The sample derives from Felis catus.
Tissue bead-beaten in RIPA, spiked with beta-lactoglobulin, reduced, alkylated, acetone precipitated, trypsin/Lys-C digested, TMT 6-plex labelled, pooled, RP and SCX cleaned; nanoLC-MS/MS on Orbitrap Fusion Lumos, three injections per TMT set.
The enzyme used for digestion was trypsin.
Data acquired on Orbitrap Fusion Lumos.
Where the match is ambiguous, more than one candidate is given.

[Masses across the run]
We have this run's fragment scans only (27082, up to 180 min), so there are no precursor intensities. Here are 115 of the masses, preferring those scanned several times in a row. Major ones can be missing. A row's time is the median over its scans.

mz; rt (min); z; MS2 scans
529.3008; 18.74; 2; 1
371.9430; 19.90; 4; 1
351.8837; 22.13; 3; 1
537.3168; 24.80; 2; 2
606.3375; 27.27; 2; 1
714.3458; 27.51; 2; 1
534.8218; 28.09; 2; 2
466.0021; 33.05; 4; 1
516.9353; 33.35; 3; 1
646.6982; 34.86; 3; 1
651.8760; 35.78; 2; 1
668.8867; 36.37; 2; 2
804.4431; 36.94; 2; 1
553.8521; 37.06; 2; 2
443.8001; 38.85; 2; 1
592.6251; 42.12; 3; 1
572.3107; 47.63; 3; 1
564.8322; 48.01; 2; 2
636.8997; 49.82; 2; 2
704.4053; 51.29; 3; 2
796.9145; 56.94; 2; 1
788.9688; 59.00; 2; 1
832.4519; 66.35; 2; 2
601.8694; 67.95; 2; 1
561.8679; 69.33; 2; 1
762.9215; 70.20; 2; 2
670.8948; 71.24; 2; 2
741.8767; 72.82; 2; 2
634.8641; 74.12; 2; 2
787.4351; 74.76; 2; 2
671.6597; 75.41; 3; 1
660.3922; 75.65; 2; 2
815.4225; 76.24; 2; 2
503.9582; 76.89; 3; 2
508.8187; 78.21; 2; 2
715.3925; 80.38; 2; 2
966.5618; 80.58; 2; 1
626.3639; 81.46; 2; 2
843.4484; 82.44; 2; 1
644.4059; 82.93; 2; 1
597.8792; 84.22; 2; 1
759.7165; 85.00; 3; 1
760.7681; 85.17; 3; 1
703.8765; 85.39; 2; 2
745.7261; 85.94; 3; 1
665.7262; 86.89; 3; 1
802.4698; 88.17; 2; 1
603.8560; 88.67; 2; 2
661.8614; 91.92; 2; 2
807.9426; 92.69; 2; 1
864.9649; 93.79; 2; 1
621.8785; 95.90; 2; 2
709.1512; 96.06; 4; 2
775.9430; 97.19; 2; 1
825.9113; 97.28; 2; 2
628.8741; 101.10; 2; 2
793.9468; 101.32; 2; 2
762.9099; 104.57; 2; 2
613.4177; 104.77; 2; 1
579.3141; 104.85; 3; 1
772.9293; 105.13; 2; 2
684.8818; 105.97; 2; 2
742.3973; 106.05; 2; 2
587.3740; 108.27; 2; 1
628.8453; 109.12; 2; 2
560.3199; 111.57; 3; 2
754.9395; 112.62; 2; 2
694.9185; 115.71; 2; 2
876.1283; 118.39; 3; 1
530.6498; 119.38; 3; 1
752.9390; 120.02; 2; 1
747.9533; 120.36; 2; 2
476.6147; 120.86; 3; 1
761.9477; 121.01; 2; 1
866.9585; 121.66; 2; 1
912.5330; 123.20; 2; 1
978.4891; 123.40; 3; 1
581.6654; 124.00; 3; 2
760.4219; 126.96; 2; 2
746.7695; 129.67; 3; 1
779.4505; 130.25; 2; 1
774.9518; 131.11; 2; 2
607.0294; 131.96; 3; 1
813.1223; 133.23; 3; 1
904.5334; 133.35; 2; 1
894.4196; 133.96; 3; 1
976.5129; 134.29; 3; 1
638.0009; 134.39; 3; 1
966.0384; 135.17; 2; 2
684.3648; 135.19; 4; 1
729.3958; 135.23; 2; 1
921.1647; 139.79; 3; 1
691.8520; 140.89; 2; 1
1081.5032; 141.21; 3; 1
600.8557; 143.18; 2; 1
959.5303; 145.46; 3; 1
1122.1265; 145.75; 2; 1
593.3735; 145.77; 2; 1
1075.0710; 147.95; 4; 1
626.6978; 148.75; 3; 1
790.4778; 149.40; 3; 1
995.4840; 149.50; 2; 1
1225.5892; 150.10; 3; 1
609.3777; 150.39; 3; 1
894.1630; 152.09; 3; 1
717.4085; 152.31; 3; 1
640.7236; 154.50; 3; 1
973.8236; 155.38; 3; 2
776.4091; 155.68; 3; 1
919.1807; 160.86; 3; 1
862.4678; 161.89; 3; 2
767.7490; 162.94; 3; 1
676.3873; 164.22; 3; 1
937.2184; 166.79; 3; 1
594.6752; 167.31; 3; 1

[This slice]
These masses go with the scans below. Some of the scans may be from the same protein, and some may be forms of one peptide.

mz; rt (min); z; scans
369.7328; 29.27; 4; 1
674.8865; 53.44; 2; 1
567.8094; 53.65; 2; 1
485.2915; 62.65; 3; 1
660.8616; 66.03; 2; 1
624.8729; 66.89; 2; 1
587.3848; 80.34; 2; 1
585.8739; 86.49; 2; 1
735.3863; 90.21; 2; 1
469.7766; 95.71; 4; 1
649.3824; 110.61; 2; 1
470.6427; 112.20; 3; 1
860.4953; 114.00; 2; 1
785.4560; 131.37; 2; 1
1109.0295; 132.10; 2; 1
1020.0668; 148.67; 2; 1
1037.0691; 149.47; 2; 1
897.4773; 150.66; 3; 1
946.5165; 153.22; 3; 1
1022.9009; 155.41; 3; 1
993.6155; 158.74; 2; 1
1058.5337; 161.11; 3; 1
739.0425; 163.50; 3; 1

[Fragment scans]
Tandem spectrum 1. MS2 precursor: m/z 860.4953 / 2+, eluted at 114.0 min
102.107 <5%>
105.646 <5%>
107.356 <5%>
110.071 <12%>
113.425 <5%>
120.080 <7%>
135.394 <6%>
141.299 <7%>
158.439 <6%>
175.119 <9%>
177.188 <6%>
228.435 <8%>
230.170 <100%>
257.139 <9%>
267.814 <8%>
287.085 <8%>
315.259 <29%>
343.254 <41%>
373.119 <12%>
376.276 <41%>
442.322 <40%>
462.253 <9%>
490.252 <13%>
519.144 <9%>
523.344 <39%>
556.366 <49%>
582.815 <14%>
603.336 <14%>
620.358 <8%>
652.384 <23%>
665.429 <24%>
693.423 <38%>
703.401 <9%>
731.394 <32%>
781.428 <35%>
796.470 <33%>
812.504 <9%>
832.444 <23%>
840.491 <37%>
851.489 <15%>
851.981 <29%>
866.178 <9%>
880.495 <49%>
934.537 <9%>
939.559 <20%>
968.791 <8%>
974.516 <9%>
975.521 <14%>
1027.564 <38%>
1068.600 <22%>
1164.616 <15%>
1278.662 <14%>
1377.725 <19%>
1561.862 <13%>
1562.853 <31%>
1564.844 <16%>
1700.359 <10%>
Ranking:
  (tmt)-LVNHFVEEFK(tmt)	0.99
From: Heat shock protein family A (Hsp70) member 1B (LOC105260573, A0ABI7Y0D6)
Labelled peaks: 230.170 (whole tag), 556.366 (b3), 880.495 (y5), 376.276 (y1), 343.254 (b1), 442.322 (b2), 523.344 (y2), 1027.564 (y6), 693.423 (b4), 840.491 (b5), 781.428 (y4), 851.981 (prec-NH3 2+), 315.259 (a1), 665.429 (a4), 652.384 (y3), 1068.600 (b7), 939.559 (b6), 1377.725 (y9), 1164.616 (y7), 851.489 (prec-H2O 2+), 1278.662 (y8), 582.815 (y7 2+), 110.071 (immonium H), 120.080 (immonium F)

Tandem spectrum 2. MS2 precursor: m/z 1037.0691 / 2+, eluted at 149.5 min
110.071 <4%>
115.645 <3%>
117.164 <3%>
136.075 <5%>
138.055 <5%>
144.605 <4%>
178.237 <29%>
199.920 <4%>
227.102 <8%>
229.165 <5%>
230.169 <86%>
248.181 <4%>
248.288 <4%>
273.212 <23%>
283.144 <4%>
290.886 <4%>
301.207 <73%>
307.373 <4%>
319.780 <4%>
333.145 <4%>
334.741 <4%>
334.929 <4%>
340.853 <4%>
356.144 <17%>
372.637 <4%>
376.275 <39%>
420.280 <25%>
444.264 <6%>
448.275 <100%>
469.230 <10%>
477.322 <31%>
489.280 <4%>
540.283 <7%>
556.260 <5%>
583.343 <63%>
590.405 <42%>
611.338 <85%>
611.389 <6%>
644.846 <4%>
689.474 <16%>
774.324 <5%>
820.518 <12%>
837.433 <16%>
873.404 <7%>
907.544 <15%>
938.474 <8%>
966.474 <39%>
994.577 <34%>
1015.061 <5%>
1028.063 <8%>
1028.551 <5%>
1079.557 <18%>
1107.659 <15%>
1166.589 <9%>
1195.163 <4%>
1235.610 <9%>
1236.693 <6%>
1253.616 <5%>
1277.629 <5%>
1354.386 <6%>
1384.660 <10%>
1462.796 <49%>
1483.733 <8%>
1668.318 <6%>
Ranking:
  (tmt)-AFYPEEISSMVLTK(tmt)	0.99
From: Heat shock protein family A (Hsp70) member 1B (LOC105260573, A0ABI7Y0D6)
Labelled peaks: 448.275 (b2), 230.169 (whole tag), 611.338 (b3), 301.207 (b1), 583.343 (a3), 1462.796 (y11), 590.405 (y3), 376.275 (y1), 966.474 (b6), 994.577 (y7), 477.322 (y2), 420.280 (a2), 273.212 (a1), 1079.557 (b7), 356.144 (int. PEE), 689.474 (y4), 837.433 (b5), 1107.659 (y8), 907.544 (y6), 820.518 (y5), 469.230 (int. PEEI), 1384.660 (b10), 1235.610 (b9-H2O), 1166.589 (b8), 1028.063 (prec-H2O 2+), 227.102 (int. PE), 938.474 (a6), 1483.733 (b11), 1236.693 (y9), 136.075 (immonium Y), 556.260 (int. PEEIS), 1253.616 (b9), 1028.551 (prec-NH3 2+), 489.280 (y7-NH3 2+)

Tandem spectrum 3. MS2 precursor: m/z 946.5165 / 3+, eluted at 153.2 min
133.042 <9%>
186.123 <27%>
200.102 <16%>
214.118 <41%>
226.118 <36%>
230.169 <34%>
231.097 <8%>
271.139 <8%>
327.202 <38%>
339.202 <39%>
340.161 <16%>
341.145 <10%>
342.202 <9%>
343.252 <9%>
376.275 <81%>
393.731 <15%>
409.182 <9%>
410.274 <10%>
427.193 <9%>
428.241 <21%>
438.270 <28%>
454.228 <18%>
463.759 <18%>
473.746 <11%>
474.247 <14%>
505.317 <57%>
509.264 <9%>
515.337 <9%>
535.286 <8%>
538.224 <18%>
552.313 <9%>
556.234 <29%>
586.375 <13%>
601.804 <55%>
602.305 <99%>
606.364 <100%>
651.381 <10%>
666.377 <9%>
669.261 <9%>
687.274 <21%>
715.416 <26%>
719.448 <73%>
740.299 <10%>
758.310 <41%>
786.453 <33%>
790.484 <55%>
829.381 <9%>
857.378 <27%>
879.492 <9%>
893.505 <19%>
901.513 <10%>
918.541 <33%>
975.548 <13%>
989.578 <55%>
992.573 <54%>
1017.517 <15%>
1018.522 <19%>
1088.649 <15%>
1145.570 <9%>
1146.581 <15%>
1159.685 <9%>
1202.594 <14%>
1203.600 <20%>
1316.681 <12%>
Ranking:
  NVLLDPQLVPGGGASEMAVAQALTEK(tmt)	0.99
From: T-complex protein 1 subunit gamma (CCT3, A0ABI7XF76)
Labelled peaks: 606.364 (y3), 376.275 (y1), 719.448 (y4), 505.317 (y2), 790.484 (y5), 989.578 (y7), 992.573 (b9), 214.118 (b2), 339.202 (int. PQL), 327.202 (b3), 226.118 (int. PQ), 230.169 (whole tag), 918.541 (y6), 438.270 (int. PQLV), 186.123 (a2), 893.505 (b8), 454.228 (int. LDPQ), 340.161 (int. PGGGA), 200.102 (int. AQ), 1088.649 (y8), 975.548 (b9-NH3), 901.513 (y6-NH3), 341.145 (int. DPQ), 427.193 (int. PGGGAS), 342.202 (int. LLD), 1159.685 (y9), 231.097 (int. TE), 271.139 (int. AQA)

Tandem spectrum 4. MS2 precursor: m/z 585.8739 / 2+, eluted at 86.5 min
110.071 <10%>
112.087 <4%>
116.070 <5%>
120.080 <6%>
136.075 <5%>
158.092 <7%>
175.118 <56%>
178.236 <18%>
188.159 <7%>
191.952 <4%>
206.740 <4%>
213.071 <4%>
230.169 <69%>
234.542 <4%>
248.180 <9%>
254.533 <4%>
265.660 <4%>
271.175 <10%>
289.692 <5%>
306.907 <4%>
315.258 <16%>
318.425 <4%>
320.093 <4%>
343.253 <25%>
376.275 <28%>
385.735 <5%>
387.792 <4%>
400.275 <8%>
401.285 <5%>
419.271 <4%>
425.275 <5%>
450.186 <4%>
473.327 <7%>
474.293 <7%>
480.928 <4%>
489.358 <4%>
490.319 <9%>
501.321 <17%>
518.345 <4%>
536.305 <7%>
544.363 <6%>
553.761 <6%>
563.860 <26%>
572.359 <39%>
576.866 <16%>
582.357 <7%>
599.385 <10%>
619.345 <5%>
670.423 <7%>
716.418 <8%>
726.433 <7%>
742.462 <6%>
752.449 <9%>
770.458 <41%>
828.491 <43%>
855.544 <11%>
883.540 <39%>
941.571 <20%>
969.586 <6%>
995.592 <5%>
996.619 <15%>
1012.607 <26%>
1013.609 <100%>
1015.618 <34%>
Ranking:
  (tmt)-LGTAPTLLR	0.99
From: Cytochrome P450 family 8 subfamily B member 1 (CYP8B1, A0ABI7X064)
Labelled peaks: 230.169 (whole tag), 175.118 (y1), 828.491 (y8), 770.458 (b6), 572.359 (b4), 883.540 (b7), 343.253 (b1), 501.321 (b3), 315.258 (a1), 576.866 (prec-H2O 2+), 996.619 (b8), 855.544 (a7), 599.385 (y5), 271.175 (y2-NH3), 752.449 (b6-H2O), 400.275 (b2), 158.092 (y1-NH3), 582.357 (y5-NH3), 670.423 (y6), 473.327 (a3), 544.363 (a4), 742.462 (a6), 401.285 (y3), 425.275 (int. PTLL), 112.087 (immonium R-NH3)

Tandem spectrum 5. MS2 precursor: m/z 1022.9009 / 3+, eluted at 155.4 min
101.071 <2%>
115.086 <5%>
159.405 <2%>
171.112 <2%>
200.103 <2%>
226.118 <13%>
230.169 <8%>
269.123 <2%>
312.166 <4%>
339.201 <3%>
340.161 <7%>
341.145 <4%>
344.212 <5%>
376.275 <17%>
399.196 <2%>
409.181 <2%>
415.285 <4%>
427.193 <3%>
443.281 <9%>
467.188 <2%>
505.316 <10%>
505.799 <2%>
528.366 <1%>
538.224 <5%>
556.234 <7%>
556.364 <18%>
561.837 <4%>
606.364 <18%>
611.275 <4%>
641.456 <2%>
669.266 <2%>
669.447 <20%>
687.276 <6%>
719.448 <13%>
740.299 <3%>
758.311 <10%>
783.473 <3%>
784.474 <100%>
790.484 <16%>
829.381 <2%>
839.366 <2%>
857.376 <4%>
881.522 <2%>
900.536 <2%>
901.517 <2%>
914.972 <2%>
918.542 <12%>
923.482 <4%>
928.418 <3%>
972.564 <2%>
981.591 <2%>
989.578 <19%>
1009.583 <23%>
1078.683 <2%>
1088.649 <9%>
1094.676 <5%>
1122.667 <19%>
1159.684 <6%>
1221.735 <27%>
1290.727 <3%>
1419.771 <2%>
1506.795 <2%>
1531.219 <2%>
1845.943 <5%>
Against scan 3, the neutral mass is about 229.15 Da heavier. Recurring here: scan 3's y2, y3, y4, y5, y6, y7, y8 and y9. Moved by the same mass: that scan's b2 to 443.281, b3 to 556.364, b8 to 1122.667, b9 to 1221.735.
Ranking:
  (tmt)-NVLLDPQLVPGGGASEMAVAQALTEK(tmt)	0.99
From: T-complex protein 1 subunit gamma (CCT3, A0ABI7XF76)
Labelled peaks: 784.474 (b5), 1221.735 (b9), 1009.583 (b7), 669.447 (b4), 1122.667 (b8), 989.578 (y7), 606.364 (y3), 556.364 (b3), 376.275 (y1), 790.484 (y5), 226.118 (int. PQ), 719.448 (y4), 918.542 (y6), 505.316 (y2), 443.281 (b2), 1088.649 (y8), 230.169 (whole tag), 340.161 (int. PGGGA), 1159.684 (y9), 1845.943 (y17), 1094.676 (a8), 344.212 (b1), 341.145 (int. DPQ), 923.482 (y17 2+), 415.285 (a2), 427.193 (int. PGGGAS), 1290.727 (y10), 339.201 (int. PQL), 900.536 (y6-H2O), 901.517 (y6-NH3), 881.522 (b6), 1506.795 (y12), 981.591 (a7), 914.972 (y17-NH3 2+), 269.123 (int. PGGG), 641.456 (a4), 171.112 (int. AV), 1419.771 (y11), 101.071 (immonium Q), 200.103 (int. AQ), 528.366 (a3)

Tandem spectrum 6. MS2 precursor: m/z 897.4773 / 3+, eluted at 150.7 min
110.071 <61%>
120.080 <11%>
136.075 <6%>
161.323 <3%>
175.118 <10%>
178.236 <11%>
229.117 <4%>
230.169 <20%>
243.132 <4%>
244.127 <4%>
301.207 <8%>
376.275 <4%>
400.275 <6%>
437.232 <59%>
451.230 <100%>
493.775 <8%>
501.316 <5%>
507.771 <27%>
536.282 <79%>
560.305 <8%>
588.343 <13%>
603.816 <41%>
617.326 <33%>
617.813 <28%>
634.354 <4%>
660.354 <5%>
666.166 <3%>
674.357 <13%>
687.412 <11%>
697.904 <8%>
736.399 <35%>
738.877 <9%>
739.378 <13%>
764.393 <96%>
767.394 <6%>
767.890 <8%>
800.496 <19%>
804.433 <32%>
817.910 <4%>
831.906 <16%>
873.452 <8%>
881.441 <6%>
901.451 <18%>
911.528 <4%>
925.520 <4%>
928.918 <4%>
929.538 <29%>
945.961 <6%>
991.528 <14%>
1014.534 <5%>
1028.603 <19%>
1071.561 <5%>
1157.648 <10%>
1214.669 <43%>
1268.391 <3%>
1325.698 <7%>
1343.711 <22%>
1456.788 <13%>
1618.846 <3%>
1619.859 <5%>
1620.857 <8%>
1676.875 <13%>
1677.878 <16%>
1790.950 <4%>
Ranking:
  (tmt)-AVC(cam)GFHLGYLEGEVELVSGVVAR	0.99
From: Enoyl reductase (ER) domain-containing protein (VAT1, A0ABI7WPM1)
Labelled peaks: 451.230 (b6 2+), 764.393 (b5), 536.282 (b8 2+), 110.071 (immonium H), 1214.669 (y12), 736.399 (a5), 617.326 (b4), 929.538 (y9), 617.813 (b9 2+), 507.771 (b7 2+), 1343.711 (y13), 230.169 (whole tag), 1028.603 (y10), 800.496 (y8), 901.451 (b6), 1677.878 (y16 iso1), 831.906 (b13 2+), 674.357 (b10 2+), 1676.875 (y16), 588.343 (y6), 739.378 (b11 2+ iso1), 1456.788 (y14), 120.080 (immonium F), 687.412 (y7), 1157.648 (y11), 175.118 (y1), 738.877 (b11 2+), 560.305 (b3), 767.890 (b12 2+ iso1), 301.207 (b1), 873.452 (a6), 1620.857 (y15 iso1), 1325.698 (y13-H2O), 400.275 (b2), 136.075 (immonium Y), 767.394 (b12 2+), 945.961 (b15 2+), 881.441 (b14 2+), 1071.561 (b8), 1619.859 (y15), 501.316 (y5), 1014.534 (b7), 244.127 (int. VSG), 229.117 (int. EV), 243.132 (int. LE), 911.528 (y9-H2O)

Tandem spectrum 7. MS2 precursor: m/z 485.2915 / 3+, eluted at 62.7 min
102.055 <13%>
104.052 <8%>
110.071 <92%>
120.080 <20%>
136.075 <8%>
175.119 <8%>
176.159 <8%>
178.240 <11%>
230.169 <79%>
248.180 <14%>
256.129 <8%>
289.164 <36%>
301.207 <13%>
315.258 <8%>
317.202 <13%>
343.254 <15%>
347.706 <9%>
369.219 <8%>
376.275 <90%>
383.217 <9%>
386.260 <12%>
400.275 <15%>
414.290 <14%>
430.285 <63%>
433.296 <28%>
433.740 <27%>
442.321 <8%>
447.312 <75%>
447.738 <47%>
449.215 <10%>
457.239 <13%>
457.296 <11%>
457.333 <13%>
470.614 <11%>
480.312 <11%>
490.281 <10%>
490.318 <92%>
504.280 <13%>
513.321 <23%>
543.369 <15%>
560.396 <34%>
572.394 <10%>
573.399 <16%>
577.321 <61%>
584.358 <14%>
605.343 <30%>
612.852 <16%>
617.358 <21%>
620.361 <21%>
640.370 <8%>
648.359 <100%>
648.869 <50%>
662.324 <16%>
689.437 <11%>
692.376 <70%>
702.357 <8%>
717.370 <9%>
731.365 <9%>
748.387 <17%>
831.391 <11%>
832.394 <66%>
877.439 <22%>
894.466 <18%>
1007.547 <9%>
Ranking:
  (tmt)-RFTMELAK(tmt)	0.95
From: Glutamate dehydrogenase 1, mitochondrial (GLUD1, A0ABI7WMV6)
Labelled peaks: 376.275 (y1), 230.169 (whole tag), 447.312 (y2), 430.285 (y2-NH3), 447.738 (b5 2+), 560.396 (y3), 877.439 (b5-NH3), 617.358 (b3-NH3), 120.080 (immonium F), 894.466 (b5), 543.369 (y3-NH3), 504.280 (b6 2+), 102.055 (immonium E), 689.437 (y4), 1007.547 (b6), 383.217 (b4 2+), 104.052 (immonium M)

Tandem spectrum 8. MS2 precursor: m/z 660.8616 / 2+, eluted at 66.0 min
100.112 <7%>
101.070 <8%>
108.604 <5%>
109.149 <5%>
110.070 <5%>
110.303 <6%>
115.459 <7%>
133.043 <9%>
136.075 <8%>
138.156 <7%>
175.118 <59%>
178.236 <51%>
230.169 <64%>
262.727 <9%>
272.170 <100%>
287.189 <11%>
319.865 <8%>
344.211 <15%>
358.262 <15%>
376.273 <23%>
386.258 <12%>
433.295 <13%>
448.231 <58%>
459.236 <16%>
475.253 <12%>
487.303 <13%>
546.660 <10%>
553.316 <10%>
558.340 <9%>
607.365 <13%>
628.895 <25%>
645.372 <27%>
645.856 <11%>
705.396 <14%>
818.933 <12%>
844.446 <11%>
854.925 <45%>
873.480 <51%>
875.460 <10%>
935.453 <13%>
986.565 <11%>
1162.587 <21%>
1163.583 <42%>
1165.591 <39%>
Ranking:
  (tmt)-GVTSAIDLC(cam)R	0.99
From: Decaprenyl diphosphate synthase subunit 2 (PDSS2, A0ABI7VVL5)
Labelled peaks: 230.169 (whole tag), 175.118 (y1), 448.231 (y3), 873.480 (b7), 645.372 (b5), 358.262 (a2), 935.453 (y8), 487.303 (b3), 386.258 (b2), 287.189 (b1), 986.565 (b8), 133.043 (immonium C(cam))

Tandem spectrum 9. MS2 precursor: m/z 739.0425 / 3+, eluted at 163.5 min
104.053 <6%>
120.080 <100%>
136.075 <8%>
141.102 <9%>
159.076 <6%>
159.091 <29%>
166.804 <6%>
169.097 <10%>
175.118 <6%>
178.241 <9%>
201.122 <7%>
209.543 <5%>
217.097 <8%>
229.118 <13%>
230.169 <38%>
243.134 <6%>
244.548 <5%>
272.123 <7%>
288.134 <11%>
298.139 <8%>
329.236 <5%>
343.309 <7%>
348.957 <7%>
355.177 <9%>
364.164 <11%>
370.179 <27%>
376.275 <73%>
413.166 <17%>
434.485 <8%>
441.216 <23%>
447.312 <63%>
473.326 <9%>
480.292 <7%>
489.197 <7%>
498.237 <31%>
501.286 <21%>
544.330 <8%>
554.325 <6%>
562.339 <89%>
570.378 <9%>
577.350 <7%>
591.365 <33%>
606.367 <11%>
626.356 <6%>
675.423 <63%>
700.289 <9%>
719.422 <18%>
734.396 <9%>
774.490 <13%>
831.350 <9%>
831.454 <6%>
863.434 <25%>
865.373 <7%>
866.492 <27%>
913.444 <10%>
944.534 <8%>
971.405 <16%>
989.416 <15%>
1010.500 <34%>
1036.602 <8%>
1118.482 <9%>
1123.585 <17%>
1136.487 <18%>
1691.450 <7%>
Ranking: not identified

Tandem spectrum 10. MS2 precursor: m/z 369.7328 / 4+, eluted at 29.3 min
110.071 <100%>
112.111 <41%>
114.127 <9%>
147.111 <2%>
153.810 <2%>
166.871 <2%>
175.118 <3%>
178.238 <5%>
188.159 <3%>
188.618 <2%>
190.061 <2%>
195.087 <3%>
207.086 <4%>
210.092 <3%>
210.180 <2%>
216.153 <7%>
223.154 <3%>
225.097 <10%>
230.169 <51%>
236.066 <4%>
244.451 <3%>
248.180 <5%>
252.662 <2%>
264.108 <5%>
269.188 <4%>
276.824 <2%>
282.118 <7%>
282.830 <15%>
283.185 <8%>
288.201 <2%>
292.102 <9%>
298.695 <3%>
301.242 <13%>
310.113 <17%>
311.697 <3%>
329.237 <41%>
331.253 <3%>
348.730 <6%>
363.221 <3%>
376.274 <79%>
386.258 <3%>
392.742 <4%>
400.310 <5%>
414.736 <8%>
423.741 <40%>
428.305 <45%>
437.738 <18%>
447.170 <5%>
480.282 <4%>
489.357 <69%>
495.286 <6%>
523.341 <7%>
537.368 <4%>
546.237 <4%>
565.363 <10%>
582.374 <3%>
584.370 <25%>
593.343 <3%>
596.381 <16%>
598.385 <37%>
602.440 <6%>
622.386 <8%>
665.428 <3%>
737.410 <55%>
Ranking:
  (tmt)-VVHGDHILK(tmt)	0.99
From: Cytochrome P450 family 8 subfamily B member 1 (CYP8B1, A0ABI7X064)
Labelled peaks: 110.071 (immonium H), 376.274 (y1), 489.357 (y2), 737.410 (b5), 230.169 (whole tag), 428.305 (b2), 329.237 (b1), 437.738 (b6 2+), 310.113 (int. HGD), 301.242 (a1), 565.363 (b3), 283.185 (b3 2+), 622.386 (b4), 602.440 (y3), 447.170 (int. HGDH), 400.310 (a2), 537.368 (a3), 195.087 (int. HG), 311.697 (b4 2+)

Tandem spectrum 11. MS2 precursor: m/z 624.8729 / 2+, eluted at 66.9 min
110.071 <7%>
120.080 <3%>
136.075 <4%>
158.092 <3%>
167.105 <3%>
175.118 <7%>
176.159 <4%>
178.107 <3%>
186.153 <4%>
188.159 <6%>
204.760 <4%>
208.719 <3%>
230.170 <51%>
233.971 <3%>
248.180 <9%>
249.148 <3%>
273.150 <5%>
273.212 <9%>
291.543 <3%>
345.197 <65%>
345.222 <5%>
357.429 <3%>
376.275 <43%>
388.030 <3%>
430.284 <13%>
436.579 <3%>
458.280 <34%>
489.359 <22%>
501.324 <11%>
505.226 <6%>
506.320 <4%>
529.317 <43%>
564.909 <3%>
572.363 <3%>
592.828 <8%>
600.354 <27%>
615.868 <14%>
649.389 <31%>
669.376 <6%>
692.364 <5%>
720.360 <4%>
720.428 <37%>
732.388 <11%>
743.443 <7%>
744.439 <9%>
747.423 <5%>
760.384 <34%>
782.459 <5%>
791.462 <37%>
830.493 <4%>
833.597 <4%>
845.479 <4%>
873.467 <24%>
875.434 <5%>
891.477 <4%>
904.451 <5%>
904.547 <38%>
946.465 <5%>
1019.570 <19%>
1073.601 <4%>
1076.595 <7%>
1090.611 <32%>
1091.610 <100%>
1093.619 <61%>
Ranking:
  (tmt)-DLAAC(cam)IK(tmt)	0.99
From: Isocitrate dehydrogenase [NADP] (IDH1, A0ABI7YFB6)
Labelled peaks: 345.197 (b1), 230.170 (whole tag), 529.317 (b3), 376.275 (y1), 904.547 (y6), 720.428 (y4), 791.462 (y5), 760.384 (b5), 458.280 (b2), 649.389 (y3), 600.354 (b4), 873.467 (b6), 489.359 (y2), 615.868 (prec-H2O 2+), 430.284 (a2), 732.388 (a5), 501.324 (a3), 845.479 (a6), 572.363 (a4)

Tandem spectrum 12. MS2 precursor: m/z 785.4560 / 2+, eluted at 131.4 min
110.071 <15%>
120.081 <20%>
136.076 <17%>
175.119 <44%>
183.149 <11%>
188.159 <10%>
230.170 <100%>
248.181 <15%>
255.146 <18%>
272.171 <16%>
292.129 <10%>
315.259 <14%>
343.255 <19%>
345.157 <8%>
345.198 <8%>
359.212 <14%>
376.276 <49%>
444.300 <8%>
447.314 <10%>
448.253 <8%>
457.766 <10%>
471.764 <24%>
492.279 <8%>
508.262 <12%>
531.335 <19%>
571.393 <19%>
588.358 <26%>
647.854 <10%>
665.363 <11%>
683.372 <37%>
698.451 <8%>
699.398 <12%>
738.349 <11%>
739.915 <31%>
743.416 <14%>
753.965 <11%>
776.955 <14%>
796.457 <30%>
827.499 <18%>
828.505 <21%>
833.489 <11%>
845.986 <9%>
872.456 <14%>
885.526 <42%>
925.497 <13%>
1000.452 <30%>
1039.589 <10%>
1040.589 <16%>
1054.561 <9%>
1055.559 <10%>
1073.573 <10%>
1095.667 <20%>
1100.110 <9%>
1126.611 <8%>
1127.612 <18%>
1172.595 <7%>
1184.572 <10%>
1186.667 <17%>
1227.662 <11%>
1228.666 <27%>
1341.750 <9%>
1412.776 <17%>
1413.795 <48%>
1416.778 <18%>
Ranking:
  (tmt)-LTSPDEISLLPR	0.99
From: 5-formyltetrahydrofolate cyclo-ligase (SNRNP70, A0ABI7ZH22)
Labelled peaks: 230.170 (whole tag), 175.119 (y1), 471.764 (y8 2+), 531.335 (b3), 343.255 (b1), 255.146 (y2-NH3), 827.499 (y7), 272.171 (y2), 315.259 (a1), 743.416 (b5), 872.456 (b6), 776.955 (prec-NH3 2+), 925.497 (y8-NH3), 1227.662 (y11), 1055.559 (b8-H2O iso1), 1039.589 (y9), 1054.561 (b8-H2O), 698.451 (y6), 1126.611 (y10), 444.300 (b2)

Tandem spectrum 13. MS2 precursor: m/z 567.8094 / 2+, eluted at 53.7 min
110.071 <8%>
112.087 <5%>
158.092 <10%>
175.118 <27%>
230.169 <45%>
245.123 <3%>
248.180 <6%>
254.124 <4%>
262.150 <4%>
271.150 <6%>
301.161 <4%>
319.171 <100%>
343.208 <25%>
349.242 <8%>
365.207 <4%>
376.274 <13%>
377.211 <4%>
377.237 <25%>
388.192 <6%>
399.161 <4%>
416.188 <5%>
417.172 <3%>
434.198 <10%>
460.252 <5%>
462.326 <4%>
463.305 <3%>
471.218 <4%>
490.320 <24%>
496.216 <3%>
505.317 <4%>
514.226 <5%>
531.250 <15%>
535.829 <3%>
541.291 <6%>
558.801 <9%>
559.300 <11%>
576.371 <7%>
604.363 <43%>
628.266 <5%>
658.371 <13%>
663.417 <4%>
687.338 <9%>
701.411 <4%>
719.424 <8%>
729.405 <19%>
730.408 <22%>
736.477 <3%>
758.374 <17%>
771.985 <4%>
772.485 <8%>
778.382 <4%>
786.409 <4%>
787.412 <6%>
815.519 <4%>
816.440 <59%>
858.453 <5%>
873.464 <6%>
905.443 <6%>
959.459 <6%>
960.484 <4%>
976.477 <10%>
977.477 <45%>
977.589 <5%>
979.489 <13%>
Ranking:
  (tmt)-FLNPN(deam)GSR	0.99
From: Cytochrome P450 family 8 subfamily B member 1 (CYP8B1, A0ABI7X064)
Labelled peaks: 319.171 (y3), 816.440 (b5), 230.169 (whole tag), 604.363 (b3), 175.118 (y1), 377.237 (b1), 490.320 (b2), 758.374 (y7), 531.250 (y5), 559.300 (prec-H2O 2+ iso1), 158.092 (y1-NH3), 434.198 (y4), 558.801 (prec-H2O 2+), 349.242 (a1), 576.371 (a3), 873.464 (b6), 514.226 (y5-NH3), 628.266 (y6-NH3), 112.087 (immonium R-NH3), 416.188 (y4-H2O), 462.326 (a2), 701.411 (b4), 262.150 (y2), 301.161 (y3-H2O), 417.172 (y4-NH3), 245.123 (y2-NH3)

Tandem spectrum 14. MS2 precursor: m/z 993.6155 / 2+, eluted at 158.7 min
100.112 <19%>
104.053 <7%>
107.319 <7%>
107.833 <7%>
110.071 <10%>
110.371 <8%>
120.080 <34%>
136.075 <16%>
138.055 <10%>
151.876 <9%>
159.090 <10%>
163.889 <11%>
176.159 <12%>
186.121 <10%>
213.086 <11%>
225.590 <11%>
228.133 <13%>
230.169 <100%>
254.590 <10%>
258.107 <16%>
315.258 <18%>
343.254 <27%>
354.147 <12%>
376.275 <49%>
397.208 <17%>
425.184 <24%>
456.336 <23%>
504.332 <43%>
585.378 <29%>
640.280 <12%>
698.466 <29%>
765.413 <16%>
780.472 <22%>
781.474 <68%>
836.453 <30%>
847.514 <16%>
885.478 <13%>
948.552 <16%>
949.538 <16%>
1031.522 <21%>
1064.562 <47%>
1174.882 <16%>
Ranking:
  (tmt)-IIELLNITELTQK(tmt)	0.99
From: Signal transducer and activator of transcription (STAT1, A0ABI7ZKF4)
Labelled peaks: 230.169 (whole tag), 376.275 (y1), 504.332 (y2), 585.378 (b3), 698.466 (b4), 343.254 (b1), 456.336 (b2), 315.258 (a1), 948.552 (y6), 847.514 (y5)

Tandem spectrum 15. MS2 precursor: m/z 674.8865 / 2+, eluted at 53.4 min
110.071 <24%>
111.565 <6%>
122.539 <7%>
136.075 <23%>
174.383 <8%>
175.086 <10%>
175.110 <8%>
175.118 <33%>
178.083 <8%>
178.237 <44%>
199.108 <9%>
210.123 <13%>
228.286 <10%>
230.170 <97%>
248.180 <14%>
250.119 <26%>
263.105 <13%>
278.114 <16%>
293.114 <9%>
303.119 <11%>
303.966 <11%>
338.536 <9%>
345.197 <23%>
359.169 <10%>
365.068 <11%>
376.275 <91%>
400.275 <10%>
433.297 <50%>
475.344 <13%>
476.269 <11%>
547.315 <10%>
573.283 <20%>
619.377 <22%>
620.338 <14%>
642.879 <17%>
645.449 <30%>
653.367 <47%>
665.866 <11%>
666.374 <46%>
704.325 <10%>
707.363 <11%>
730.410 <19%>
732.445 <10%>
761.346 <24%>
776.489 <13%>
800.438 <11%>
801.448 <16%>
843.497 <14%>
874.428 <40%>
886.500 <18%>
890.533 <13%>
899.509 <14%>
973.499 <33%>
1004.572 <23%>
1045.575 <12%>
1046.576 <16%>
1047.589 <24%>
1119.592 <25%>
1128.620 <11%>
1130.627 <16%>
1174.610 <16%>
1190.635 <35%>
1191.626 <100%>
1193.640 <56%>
Ranking:
  (tmt)-DNNMGLVK(tmt)	0.99
From: COP9 signalosome complex subunit 3 (COPS3, A0ABI7Y860)
Labelled peaks: 230.170 (whole tag), 376.275 (y1), 666.374 (prec-NH3 2+), 874.428 (b6), 973.499 (b7), 645.449 (y4), 761.346 (b5), 1004.572 (y7), 345.197 (b1), 573.283 (b3), 890.533 (y6), 776.489 (y5), 475.344 (y2), 704.325 (b4)

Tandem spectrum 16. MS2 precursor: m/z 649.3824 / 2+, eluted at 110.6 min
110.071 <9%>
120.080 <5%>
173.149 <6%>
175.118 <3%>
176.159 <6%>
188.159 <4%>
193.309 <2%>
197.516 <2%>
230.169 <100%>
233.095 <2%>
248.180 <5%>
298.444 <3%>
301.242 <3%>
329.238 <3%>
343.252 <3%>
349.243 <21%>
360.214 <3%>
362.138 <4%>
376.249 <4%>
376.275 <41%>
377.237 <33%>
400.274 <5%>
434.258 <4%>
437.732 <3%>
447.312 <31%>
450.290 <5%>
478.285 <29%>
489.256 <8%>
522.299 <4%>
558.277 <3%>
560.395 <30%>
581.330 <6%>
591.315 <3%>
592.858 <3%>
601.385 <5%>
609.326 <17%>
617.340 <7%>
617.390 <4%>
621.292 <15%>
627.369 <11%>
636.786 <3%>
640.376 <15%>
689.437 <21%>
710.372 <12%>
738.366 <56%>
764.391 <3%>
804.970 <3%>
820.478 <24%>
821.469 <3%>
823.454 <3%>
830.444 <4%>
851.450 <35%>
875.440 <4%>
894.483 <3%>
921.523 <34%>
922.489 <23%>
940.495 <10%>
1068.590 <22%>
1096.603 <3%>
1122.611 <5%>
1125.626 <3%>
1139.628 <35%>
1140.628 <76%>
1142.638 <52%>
Compared with scan 7, this peptide measures about 156.10 Da lighter. Shared peaks include that scan's y1, y2, y3 and y4. Moved by the same mass: scan 7's b5 to 738.366 (b4 here), b6 to 851.450 (b5 here).
Ranking:
  (tmt)-FTMELAK(tmt)	0.99
From: Glutamate dehydrogenase 1, mitochondrial (GLUD1, A0ABI7WMV6)
Labelled peaks: 230.169 (whole tag), 738.366 (b4), 376.275 (y1), 851.450 (b5), 921.523 (y6), 377.237 (b1), 447.312 (y2), 560.395 (y3), 478.285 (b2), 820.478 (y5), 922.489 (b6), 349.243 (a1), 689.437 (y4), 609.326 (b3), 640.376 (prec-H2O 2+), 710.372 (a4), 581.330 (a3), 450.290 (a2), 120.080 (immonium F), 362.138 (int. TME), 823.454 (a5), 591.315 (b3-H2O), 233.095 (int. TM)

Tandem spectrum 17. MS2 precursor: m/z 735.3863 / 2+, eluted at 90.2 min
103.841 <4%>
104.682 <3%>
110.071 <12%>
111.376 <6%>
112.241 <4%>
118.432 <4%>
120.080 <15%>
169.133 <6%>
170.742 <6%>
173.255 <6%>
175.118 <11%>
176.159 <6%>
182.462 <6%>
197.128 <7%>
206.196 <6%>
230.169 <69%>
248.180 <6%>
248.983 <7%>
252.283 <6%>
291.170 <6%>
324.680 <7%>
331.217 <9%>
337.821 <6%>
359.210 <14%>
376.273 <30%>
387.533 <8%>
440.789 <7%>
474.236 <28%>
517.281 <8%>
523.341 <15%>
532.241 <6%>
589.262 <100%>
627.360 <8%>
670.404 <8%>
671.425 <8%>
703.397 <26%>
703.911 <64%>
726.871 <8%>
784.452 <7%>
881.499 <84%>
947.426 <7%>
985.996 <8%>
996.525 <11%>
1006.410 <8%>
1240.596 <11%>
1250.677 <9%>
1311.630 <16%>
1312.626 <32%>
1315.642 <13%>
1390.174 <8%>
Ranking:
  (tmt)-EDDPNFFK(tmt)	0.99
From: Glutamate dehydrogenase 1, mitochondrial (GLUD1, A0ABI7WMV6)
Labelled peaks: 589.262 (b3), 881.499 (y5), 230.169 (whole tag), 376.273 (y1), 474.236 (b2), 120.080 (immonium F), 523.341 (y2), 359.210 (b1), 996.525 (y6), 331.217 (a1), 726.871 (prec-NH3 2+), 670.404 (y3), 947.426 (b6), 784.452 (y4)

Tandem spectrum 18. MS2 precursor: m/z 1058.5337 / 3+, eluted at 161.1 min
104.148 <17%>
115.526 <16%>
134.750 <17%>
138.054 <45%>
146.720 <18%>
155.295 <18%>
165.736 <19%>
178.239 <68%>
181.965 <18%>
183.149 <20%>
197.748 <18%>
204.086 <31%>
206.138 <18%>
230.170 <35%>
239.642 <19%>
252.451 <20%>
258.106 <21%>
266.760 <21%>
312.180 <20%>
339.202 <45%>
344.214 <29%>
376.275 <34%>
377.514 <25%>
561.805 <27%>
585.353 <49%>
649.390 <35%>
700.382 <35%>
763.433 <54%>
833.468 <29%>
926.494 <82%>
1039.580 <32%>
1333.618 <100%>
Ranking:
  (tmt)-NLQDNFQEDPIQMSMIIYNC(cam)LK(tmt) picked at isotope +1	0.90
From: Signal transducer and activator of transcription (STAT1, A0ABI7ZKF4)
Labelled peaks: 1333.618 (b9), 926.494 (y5), 763.433 (y4), 585.353 (b3), 339.202 (int. PIQ), 700.382 (b4), 230.170 (whole tag), 649.390 (y3), 376.275 (y1), 1039.580 (y6), 344.214 (b1), 258.106 (int. QE)

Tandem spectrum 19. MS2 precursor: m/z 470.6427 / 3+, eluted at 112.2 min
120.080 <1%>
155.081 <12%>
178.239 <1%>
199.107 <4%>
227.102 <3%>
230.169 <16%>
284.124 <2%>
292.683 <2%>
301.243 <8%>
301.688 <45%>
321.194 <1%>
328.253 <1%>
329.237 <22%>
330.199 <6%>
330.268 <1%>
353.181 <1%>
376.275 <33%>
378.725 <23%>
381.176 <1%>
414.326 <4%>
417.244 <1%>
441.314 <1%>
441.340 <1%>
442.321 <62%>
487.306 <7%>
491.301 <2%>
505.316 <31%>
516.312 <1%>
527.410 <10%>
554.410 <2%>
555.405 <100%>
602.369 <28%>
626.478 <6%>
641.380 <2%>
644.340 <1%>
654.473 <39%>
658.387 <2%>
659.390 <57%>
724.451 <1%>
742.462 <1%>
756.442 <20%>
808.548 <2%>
Ranking:
  (tmt)-VLLVPGPEK(tmt)	0.99
From: Enoyl reductase (ER) domain-containing protein (VAT1, A0ABI7WPM1)
Labelled peaks: 555.405 (b3), 442.321 (b2), 659.390 (y4), 301.688 (y3 2+), 654.473 (b4), 376.275 (y1), 505.316 (y2), 602.369 (y3), 378.725 (y5 2+), 329.237 (b1), 756.442 (y5), 230.169 (whole tag), 155.081 (int. PG), 527.410 (a3), 301.243 (a1), 487.306 (y2-H2O), 330.199 (y4 2+), 626.478 (a4), 414.326 (a2), 199.107 (int. PE-CO), 227.102 (int. PE), 808.548 (b6), 292.683 (y3-H2O 2+), 641.380 (y4-H2O), 284.124 (int. GPE), 381.176 (int. PGPE), 321.194 (y4-H2O 2+)

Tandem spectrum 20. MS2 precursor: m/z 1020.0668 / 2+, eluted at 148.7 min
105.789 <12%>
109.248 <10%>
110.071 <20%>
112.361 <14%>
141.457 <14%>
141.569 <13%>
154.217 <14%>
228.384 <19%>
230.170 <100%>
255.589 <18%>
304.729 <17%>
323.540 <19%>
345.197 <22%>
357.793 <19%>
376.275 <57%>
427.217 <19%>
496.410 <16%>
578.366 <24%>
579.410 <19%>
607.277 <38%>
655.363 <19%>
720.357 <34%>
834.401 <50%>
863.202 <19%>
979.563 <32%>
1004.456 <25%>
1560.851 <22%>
Ranking:
  (tmt)-DMMLNIINSSITTK(tmt)	0.99
From: T-complex protein 1 subunit gamma (CCT3, A0ABI7XF76)
Labelled peaks: 230.170 (whole tag), 376.275 (y1), 834.401 (b5), 607.277 (b3), 720.357 (b4), 979.563 (y7), 578.366 (y3), 345.197 (b1)

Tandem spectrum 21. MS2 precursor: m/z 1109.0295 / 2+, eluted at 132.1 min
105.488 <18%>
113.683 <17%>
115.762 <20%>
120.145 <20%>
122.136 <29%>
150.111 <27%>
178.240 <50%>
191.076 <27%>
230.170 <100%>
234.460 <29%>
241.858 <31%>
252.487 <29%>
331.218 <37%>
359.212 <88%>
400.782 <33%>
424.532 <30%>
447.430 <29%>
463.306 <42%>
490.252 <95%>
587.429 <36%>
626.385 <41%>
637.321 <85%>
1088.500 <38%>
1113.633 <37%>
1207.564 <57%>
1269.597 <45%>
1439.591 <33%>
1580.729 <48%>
Ranking:
  (tmt)-EMFPFEASTPTGISASC(cam)R	0.90
From: Thymopoietin (TMPO, A0ABI7Z763)
Labelled peaks: 230.170 (whole tag), 490.252 (b2), 359.212 (b1), 637.321 (b3), 1207.564 (y12), 1580.729 (y15), 1269.597 (b9), 331.218 (a1)

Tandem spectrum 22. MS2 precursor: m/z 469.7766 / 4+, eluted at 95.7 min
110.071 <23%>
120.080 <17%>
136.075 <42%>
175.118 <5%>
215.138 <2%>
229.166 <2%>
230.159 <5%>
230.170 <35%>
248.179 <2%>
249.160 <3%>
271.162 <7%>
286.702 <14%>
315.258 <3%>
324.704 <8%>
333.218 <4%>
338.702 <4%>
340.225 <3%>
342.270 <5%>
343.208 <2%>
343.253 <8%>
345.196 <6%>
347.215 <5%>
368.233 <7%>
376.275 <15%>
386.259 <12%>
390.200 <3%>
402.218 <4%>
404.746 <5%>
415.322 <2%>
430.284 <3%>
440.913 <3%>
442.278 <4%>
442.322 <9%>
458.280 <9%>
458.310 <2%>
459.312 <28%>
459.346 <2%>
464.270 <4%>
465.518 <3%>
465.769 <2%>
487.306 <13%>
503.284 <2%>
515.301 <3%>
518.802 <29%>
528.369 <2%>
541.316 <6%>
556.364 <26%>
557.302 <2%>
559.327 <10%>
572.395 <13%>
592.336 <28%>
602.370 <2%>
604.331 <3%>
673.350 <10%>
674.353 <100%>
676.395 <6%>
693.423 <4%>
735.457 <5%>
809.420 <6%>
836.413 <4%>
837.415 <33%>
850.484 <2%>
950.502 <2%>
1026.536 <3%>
Relative to scan 1, this peptide measures about 156.10 Da heavier. Shared peaks include scan 1's b1, b2, b3 and b4.
Ranking:
  (tmt)-LVNHFVEEFK(tmt)R	0.99
From: Heat shock protein family A (Hsp70) member 1B (LOC105260573, A0ABI7Y0D6)
Labelled peaks: 230.170 (whole tag), 518.802 (y6 2+), 592.336 (y7 2+), 556.364 (b3), 110.071 (immonium H), 120.080 (immonium F), 442.322 (b2), 343.253 (b1), 676.395 (b4-NH3), 347.215 (b4 2+), 175.118 (y1), 404.746 (y4 2+), 693.423 (b4), 338.702 (b4-NH3 2+), 315.258 (a1), 440.913 (y8 3+), 340.225 (y3 2+), 465.518 (prec-NH3 4+), 465.769 (prec-NH3 4+ iso1), 528.369 (a3)

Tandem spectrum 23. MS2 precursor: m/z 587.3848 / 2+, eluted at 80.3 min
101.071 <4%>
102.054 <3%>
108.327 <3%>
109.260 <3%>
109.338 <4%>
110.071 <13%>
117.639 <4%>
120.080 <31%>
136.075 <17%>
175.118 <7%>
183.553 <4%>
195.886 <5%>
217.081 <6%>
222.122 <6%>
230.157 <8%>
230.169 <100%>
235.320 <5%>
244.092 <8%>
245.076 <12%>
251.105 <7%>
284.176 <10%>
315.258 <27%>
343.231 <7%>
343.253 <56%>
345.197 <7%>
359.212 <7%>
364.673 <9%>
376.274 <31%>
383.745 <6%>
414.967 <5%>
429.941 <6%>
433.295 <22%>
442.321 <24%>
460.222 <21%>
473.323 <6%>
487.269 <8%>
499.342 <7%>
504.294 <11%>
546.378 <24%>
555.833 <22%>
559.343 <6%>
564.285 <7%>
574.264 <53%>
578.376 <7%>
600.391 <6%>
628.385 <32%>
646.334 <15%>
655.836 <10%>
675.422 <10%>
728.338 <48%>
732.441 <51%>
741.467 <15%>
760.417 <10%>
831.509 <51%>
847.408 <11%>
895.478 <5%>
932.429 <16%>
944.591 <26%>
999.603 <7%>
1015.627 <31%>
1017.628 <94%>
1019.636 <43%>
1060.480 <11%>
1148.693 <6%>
Ranking:
  (tmt)-LVGEIGK(tmt)	0.40
  (tmt)-LGVEIGK(tmt)	0.30
The peaks leave doubt about the order of one residue pair.
Labelled peaks for the leading candidate: 230.169 (whole tag), 343.253 (b1), 831.509 (y6), 732.441 (y5), 628.385 (b4), 376.274 (y1), 315.258 (a1), 546.378 (y3), 442.321 (b2), 433.295 (y2), 741.467 (b5), 675.422 (y4), 499.342 (b3), 578.376 (prec-H2O 2+), 600.391 (a4), 102.054 (immonium E)

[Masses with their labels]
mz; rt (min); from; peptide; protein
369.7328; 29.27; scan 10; (tmt)-VVHGDHILK(tmt); CYP8B1
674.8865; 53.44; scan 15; (tmt)-DNNMGLVK(tmt); COPS3
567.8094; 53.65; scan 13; (tmt)-FLNPN(deam)GSR; CYP8B1
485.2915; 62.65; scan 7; (tmt)-RFTMELAK(tmt); GLUD1
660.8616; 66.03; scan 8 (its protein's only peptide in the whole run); (tmt)-GVTSAIDLC(cam)R; PDSS2 (rests on one peptide)
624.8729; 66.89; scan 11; (tmt)-DLAAC(cam)IK(tmt); IDH1
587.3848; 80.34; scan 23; (tmt)-LVGEIGK(tmt) (only a guess); -
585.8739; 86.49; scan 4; (tmt)-LGTAPTLLR; CYP8B1
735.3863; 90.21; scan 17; (tmt)-EDDPNFFK(tmt); GLUD1
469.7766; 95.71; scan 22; (tmt)-LVNHFVEEFK(tmt)R; Heat shock protein family A (Hsp70) member 1B (A0ABI7Y0D6)
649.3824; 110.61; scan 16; (tmt)-FTMELAK(tmt); GLUD1
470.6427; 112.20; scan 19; (tmt)-VLLVPGPEK(tmt); VAT1
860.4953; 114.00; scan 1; (tmt)-LVNHFVEEFK(tmt); Heat shock protein family A (Hsp70) member 1B (A0ABI7Y0D6)
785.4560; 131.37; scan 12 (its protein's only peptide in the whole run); (tmt)-LTSPDEISLLPR; SNRNP70 (rests on one peptide)
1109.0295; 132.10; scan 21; (tmt)-EMFPFEASTPTGISASC(cam)R; TMPO
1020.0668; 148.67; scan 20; (tmt)-DMMLNIINSSITTK(tmt); CCT3
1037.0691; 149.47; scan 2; (tmt)-AFYPEEISSMVLTK(tmt); Heat shock protein family A (Hsp70) member 1B (A0ABI7Y0D6)
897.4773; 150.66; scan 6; (tmt)-AVC(cam)GFHLGYLEGEVELVSGVVAR; VAT1
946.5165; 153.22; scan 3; NVLLDPQLVPGGGASEMAVAQALTEK(tmt); CCT3
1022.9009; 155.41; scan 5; (tmt)-NVLLDPQLVPGGGASEMAVAQALTEK(tmt); CCT3
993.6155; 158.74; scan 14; (tmt)-IIELLNITELTQK(tmt); STAT1
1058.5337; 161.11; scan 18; (tmt)-NLQDNFQEDPIQMSMIIYNC(cam)LK(tmt) picked at isotope +1; STAT1
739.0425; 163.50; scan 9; unassigned; -

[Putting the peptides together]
- Scans 1, 2 and 22: 3 peptides of Heat shock protein family A (Hsp70) member 1B (LOC105260573, A0ABI7Y0D6). These scans cover residues 113-126 and 237-247 of its 641 residues.
- Scans 3, 5 and 20: 2 peptides of T-complex protein 1 subunit gamma (CCT3, A0ABI7XF76). These scans cover residues 150-163 and 400-425 of its 545 residues.
- Scans 4, 10 and 13: 3 peptides of Cytochrome P450 family 8 subfamily B member 1 (CYP8B1, A0ABI7X064). These scans cover residues 350-367 and 408-415 of its 501 residues.
- Scans 6 and 19: 2 peptides of Enoyl reductase (ER) domain-containing protein (VAT1, A0ABI7WPM1). These scans cover residues 408-430 and 469-477 of its 479 residues.
- Scans 7, 16 and 17: 3 peptides of Glutamate dehydrogenase 1, mitochondrial (GLUD1, A0ABI7WMV6). These scans cover residues 68-75 and 211-218 of its 565 residues.
- Scans 14 and 18: 2 peptides of Signal transducer and activator of transcription (STAT1, A0ABI7ZKF4). These scans cover residues 224-245 and 352-364 of its 885 residues.